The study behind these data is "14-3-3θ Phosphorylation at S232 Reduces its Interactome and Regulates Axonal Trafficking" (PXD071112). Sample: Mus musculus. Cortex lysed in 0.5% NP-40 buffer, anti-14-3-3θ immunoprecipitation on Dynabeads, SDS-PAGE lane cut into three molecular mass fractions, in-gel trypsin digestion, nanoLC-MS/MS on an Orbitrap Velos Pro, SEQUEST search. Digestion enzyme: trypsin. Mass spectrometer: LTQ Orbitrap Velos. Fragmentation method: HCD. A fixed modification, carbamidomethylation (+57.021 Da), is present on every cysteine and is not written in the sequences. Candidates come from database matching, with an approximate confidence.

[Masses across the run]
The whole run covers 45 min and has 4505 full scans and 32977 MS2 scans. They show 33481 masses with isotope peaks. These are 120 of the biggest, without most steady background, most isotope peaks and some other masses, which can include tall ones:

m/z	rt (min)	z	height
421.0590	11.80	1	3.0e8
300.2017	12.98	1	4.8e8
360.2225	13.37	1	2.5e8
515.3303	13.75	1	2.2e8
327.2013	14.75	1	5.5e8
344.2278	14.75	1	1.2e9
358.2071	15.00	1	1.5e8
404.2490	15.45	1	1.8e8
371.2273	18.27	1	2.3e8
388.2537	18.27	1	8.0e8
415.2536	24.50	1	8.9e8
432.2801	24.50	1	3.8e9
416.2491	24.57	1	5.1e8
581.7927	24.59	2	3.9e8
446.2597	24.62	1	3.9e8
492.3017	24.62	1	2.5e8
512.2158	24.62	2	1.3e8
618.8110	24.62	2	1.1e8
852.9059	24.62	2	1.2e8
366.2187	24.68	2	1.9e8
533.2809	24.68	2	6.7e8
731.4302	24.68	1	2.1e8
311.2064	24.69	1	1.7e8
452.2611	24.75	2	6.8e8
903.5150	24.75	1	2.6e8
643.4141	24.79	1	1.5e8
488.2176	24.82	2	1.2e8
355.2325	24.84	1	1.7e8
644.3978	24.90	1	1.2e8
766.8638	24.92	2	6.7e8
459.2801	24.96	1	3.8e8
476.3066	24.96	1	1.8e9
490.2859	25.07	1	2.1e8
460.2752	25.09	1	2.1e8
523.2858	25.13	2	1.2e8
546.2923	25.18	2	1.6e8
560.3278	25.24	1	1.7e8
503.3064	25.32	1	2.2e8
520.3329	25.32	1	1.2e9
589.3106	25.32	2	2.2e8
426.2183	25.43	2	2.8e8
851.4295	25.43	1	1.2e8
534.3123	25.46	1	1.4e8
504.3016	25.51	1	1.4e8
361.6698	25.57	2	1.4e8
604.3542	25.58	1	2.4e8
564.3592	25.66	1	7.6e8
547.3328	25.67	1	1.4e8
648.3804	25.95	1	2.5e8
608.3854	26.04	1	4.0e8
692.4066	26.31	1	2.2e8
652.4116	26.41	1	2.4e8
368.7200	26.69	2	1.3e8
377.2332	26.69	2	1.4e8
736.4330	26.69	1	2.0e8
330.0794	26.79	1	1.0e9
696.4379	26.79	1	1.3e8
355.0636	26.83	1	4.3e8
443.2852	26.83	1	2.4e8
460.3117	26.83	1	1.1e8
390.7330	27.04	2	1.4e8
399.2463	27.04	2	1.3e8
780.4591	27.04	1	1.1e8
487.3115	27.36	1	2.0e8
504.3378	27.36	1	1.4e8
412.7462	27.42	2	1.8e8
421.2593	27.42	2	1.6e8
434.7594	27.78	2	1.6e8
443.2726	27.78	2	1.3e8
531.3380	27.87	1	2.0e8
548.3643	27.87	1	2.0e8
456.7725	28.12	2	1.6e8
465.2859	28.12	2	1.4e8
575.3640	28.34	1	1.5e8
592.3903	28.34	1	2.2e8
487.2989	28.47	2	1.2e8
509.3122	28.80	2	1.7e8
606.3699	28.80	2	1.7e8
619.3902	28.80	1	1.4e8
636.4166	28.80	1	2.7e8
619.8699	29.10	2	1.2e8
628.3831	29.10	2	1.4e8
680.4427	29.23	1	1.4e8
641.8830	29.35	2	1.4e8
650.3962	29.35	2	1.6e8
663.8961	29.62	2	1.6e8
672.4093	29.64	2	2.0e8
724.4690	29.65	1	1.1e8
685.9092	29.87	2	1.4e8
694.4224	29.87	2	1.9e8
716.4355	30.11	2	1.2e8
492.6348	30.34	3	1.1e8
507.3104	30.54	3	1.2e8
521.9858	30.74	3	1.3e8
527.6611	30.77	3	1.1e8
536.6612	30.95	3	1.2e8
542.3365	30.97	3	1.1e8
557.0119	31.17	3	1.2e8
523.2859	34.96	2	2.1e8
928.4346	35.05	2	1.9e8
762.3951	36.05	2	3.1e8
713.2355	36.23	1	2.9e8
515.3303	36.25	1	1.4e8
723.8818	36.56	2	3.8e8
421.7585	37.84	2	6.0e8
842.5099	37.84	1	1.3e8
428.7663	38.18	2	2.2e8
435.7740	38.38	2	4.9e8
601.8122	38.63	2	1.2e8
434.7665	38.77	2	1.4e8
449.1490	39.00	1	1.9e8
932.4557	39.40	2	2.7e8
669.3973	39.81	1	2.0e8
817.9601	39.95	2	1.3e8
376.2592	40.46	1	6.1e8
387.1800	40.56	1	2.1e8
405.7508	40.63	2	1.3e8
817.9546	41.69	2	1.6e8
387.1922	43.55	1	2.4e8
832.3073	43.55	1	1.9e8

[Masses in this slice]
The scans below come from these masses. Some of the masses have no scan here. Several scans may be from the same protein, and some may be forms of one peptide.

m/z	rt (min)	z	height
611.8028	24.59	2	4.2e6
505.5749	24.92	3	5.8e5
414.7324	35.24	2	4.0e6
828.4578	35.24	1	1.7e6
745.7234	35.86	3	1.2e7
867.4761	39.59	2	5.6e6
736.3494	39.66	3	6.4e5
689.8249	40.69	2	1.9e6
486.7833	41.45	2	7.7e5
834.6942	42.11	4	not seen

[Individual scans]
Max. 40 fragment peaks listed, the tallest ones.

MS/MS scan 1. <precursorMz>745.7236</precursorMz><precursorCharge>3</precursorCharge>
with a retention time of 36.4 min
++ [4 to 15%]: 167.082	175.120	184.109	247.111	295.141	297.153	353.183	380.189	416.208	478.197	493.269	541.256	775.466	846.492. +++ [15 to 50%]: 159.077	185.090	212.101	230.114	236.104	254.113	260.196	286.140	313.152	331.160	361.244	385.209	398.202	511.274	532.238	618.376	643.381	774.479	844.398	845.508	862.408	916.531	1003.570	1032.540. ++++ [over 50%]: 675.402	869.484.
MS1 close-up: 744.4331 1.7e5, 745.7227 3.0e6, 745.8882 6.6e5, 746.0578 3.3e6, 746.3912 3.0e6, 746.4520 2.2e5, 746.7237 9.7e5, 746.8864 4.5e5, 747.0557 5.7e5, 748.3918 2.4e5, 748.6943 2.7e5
Peptide matches:
* ADVVM(+15.99)TQTPSSVSAAVGGTVTIK, likely, 75%
Annotated peaks:
m/z 159.077: a2
m/z 167.082: internal PS-H2O
m/z 185.090: internal PS
m/z 212.101: internal TQ-H2O
m/z 230.114: internal TQ
m/z 247.111: internal VM(+15.99)
m/z 260.196: y2
m/z 286.140: b3
m/z 313.152: internal TQT-H2O
m/z 331.160: internal TQT
m/z 361.244: y3
m/z 385.209: b4
m/z 478.197: internal M(+15.99)TQT
m/z 532.238: b5
m/z 618.376: y6
m/z 675.402: y7
m/z 774.479: y8
m/z 844.398: b8-H2O
m/z 845.508: y9
m/z 862.408: b8
m/z 916.531: y10
m/z 1003.570: y11

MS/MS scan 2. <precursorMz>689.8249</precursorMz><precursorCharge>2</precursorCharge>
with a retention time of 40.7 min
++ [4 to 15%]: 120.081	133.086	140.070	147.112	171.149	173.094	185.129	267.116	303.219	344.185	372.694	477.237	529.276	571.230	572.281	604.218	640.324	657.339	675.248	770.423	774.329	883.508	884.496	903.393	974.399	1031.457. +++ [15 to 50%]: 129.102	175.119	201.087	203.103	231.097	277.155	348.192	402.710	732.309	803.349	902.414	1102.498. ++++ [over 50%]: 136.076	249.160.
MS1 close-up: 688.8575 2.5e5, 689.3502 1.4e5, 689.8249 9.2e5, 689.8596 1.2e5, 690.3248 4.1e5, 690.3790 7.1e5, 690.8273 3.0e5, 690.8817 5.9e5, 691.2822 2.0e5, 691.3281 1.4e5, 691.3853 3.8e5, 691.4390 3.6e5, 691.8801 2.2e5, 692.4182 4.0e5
Peptide matches:
* YLAEVACGDD(-18.01)RK, toss-up, 45%
* YLAEVACGD(-18.01)DRK, toss-up, 45%
Too few site-determining ions to place the modification firmly.
From: 14-3-3 protein theta (Ywhaq, P68254)
Annotated peaks for the first candidate:
m/z 129.102: y1-H2O
m/z 136.076: imm Y
m/z 147.112: y1
m/z 173.094: internal AE-CO
m/z 185.129: internal LA
m/z 201.087: internal AE
m/z 249.160: a2
m/z 277.155: b2
m/z 303.219: y2
m/z 348.192: b3
m/z 477.237: b4
m/z 572.281: y5
m/z 732.309: y6
m/z 803.349: y7
m/z 902.414: y8
m/z 1031.457: y9
m/z 1102.498: y10

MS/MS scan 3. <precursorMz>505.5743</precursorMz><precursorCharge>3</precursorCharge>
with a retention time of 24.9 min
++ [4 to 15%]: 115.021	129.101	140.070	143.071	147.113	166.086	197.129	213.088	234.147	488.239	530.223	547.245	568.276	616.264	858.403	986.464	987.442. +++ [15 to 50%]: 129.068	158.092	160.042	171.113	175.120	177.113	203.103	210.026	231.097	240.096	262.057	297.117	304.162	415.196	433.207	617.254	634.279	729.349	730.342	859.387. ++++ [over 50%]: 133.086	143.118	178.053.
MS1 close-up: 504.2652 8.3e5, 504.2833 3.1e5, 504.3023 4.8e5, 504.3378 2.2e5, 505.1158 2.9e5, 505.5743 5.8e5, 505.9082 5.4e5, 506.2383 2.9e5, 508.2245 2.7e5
Peptide matches:
* AVTEQGAE(-18.01)LSNEER, long shot, 35%
* AVT(-18.01)EQGAELSNEER, long shot, 15%
* AVTE(-18.01)QGAELSNEER, long shot, 5%
* AVTEQGAELS(-18.01)NEER, long shot, 5%
Too few site-determining ions to place the modification firmly.
From: 14-3-3 protein theta (Ywhaq, P68254), if the peptide is right
Annotated peaks for the first candidate:
m/z 129.068: internal GA
m/z 143.118: a2
m/z 158.092: y1-NH3
m/z 171.113: b2
m/z 175.120: y1
m/z 203.103: internal TE-CO
m/z 213.088: internal TE-H2O
m/z 231.097: internal TE
m/z 240.096: internal GAE(-18.01)
m/z 304.162: y2
m/z 415.196: y3-H2O
m/z 433.207: y3
m/z 530.223: y4-NH3
m/z 547.245: y4
m/z 568.276: b6-H2O
m/z 616.264: y5-H2O
m/z 617.254: y5-NH3
m/z 634.279: y5
m/z 729.349: y6-H2O
m/z 730.342: y6-NH3
m/z 858.403: y7
m/z 986.464: y9

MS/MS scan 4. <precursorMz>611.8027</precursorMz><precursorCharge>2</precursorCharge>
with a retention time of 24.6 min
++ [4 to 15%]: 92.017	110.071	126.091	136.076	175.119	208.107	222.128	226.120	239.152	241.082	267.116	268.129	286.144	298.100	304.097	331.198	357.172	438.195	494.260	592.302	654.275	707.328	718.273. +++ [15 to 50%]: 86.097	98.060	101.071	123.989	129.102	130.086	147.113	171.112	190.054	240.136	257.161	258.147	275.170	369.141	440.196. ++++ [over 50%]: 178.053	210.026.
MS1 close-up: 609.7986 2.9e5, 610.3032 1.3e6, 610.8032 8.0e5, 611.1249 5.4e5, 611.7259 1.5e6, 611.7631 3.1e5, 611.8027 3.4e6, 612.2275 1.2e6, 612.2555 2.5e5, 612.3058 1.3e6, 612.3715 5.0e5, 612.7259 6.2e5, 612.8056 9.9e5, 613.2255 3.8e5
Peptide matches: unidentified

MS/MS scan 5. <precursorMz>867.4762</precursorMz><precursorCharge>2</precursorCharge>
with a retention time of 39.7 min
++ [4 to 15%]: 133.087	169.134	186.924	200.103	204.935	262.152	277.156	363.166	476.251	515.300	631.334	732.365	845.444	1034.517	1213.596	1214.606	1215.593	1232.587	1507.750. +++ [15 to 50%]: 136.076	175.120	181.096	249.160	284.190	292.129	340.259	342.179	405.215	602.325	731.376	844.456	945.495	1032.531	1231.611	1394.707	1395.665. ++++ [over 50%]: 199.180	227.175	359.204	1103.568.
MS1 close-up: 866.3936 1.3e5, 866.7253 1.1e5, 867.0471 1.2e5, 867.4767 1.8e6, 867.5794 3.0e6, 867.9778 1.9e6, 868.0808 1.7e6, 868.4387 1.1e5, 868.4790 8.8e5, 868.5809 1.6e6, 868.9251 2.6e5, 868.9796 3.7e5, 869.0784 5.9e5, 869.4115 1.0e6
Peptide matches:
* LLIYDTSNLASGVP(+15.99)VR, long shot, 30%
From: Immunoglobulin kappa variable 4-55 (Igkv4-55, A0A0B4J1I9), if the peptide is right
Annotated peaks:
m/z 136.076: imm Y
m/z 175.120: y1
m/z 199.180: a2
m/z 227.175: b2
m/z 340.259: b3
m/z 1213.596: y12-H2O
m/z 1214.606: y12-NH3
m/z 1231.611: y12
m/z 1394.707: y13
m/z 1507.750: y14

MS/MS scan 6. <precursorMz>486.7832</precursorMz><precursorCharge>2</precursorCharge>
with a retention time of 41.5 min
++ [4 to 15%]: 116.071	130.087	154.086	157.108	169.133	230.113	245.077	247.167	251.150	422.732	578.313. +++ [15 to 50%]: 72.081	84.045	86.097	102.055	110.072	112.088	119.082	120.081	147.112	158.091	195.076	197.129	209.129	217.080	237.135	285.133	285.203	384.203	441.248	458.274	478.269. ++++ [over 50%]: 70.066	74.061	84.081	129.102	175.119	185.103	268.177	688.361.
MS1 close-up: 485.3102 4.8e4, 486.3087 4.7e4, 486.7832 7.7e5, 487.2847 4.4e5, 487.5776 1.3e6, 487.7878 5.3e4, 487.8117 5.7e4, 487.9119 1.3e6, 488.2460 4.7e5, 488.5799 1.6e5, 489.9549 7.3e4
Peptide matches:
* KRALEAER, toss-up, 55%
Annotated peaks:
m/z 84.045: imm E-H2O
m/z 84.081: imm K-NH3
m/z 86.097: imm L/I
m/z 102.055: imm E
m/z 112.088: imm R-NH3
m/z 157.108: y1-H2O
m/z 158.091: y1-NH3
m/z 175.119: y1
m/z 268.177: b2-NH3
m/z 285.203: b2
m/z 422.732: y7^2
m/z 478.269: parent-NH3^2
m/z 688.361: y6

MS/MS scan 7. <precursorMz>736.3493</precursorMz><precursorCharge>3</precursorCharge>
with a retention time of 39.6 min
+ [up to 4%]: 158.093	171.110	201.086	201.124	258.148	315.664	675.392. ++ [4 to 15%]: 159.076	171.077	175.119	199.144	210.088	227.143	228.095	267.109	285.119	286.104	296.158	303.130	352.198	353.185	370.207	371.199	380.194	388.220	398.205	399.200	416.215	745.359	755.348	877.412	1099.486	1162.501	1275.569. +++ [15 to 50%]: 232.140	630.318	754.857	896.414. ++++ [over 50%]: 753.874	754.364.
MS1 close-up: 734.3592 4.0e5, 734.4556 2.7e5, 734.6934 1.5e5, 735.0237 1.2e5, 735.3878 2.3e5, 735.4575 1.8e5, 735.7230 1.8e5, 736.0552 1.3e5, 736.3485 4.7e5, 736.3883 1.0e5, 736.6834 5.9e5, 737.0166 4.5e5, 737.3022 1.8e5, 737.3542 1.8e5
Peptide matches:
* GTSGLP(+15.99)GDP(+15.99)GPRGPP(+15.99)GEP(+15.99)GVEGR, long shot, 30%
* GTSGLP(+15.99)GDPGPRGP(+15.99)P(+15.99)GEP(+15.99)GVEGR, long shot, 5%
Too few site-determining ions to place the modification firmly.
From: Complement C1q subcomponent subunit C (C1qc, Q02105), if the peptide is right
Annotated peaks for the first candidate:
m/z 158.093: y1-NH3
m/z 159.076: b2
m/z 171.077: internal P(+15.99)G
m/z 175.119: y1
m/z 228.095: b3-H2O
m/z 232.140: y2
m/z 285.119: b4-H2O
m/z 286.104: internal P(+15.99)GD
m/z 303.130: b4
m/z 315.664: y6^2
m/z 388.220: a5
m/z 398.205: b5-H2O
m/z 416.215: b5
m/z 630.318: y6
m/z 745.359: y15-NH3^2
m/z 753.874: y15^2
m/z 896.414: y18^2

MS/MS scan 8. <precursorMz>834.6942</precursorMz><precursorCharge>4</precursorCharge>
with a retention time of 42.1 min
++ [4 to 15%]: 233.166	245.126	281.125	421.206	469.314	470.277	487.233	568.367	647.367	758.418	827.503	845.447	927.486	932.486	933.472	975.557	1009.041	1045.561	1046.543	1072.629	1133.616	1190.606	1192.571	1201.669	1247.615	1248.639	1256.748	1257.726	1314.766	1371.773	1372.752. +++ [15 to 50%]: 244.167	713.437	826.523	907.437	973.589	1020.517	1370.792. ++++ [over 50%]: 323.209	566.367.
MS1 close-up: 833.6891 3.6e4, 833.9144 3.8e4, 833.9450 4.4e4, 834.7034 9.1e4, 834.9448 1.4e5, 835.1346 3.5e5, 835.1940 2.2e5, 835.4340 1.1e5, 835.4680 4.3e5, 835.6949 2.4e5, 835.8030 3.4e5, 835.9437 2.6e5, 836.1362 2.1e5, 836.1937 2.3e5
Peptide matches: no peptide assigned

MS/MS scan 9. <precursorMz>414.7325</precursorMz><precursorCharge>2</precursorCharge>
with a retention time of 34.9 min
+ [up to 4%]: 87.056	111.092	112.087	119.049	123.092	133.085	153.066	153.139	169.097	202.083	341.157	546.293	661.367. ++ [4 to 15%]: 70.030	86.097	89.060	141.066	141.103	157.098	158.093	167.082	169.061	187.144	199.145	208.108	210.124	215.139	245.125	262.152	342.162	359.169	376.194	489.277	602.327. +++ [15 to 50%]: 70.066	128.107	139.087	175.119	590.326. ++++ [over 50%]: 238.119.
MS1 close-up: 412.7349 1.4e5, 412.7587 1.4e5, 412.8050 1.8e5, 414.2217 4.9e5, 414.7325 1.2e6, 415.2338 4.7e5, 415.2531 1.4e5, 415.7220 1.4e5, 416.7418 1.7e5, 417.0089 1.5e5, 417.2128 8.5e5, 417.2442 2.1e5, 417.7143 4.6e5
Peptide matches:
* (+42.01)-ALDKPSR, toss-up, 60%
From: Periphilin-1 (Pphln1, Q8K2H1), if the peptide is right
Annotated peaks:
m/z 70.066: imm P
m/z 86.097: imm L/I
m/z 112.087: imm R-NH3
m/z 158.093: y1-NH3
m/z 175.119: y1
m/z 199.145: a2
m/z 245.125: y2-NH3
m/z 262.152: y2
m/z 342.162: b3
m/z 602.327: y5

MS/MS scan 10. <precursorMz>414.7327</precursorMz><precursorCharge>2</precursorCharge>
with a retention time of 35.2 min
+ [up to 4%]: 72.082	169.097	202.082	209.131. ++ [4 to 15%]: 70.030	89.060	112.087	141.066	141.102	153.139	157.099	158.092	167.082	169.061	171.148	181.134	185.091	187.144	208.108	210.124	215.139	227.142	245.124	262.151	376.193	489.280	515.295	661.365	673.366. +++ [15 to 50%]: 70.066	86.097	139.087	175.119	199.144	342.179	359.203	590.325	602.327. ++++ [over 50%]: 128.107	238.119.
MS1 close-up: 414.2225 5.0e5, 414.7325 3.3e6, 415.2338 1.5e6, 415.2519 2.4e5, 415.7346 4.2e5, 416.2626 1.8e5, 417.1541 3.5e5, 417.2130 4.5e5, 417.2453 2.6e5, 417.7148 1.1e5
Peptide matches:
* LAEGVPSR, near certain, 98%
From: Immunoglobulin kappa variable 12-44 (Igkv12-44, A0A140T8M2)
Annotated peaks:
m/z 70.066: imm P
m/z 72.082: imm V
m/z 86.097: imm L/I
m/z 112.087: imm R-NH3
m/z 158.092: y1-NH3
m/z 175.119: y1
m/z 245.124: y2-NH3
m/z 262.151: y2
m/z 342.179: y3-NH3
m/z 359.203: y3
m/z 515.295: y5

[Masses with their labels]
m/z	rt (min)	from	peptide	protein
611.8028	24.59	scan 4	unlabelled	-
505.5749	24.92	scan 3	AVTEQGAE(-18.01)LSNEER (only a guess)	Ywhaq, if the peptide is right
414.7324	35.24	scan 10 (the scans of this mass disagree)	LAEGVPSR	Igkv12-44
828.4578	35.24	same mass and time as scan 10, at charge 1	LAEGVPSR	Igkv12-44
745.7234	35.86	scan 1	ADVVM(+15.99)TQTPSSVSAAVGGTVTIK (uncertain)	-
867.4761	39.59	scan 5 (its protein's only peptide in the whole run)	LLIYDTSNLASGVP(+15.99)VR (only a guess)	Igkv4-55, if the peptide is right (rests on one peptide)
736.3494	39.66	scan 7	GTSGLP(+15.99)GDP(+15.99)GPRGPP(+15.99)GEP(+15.99)GVEGR (only a guess)	C1qc, if the peptide is right
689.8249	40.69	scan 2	YLAEVACGDD(-18.01)RK (site uncertain)	Ywhaq
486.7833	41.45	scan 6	KRALEAER (uncertain)	-
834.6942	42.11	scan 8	unlabelled	-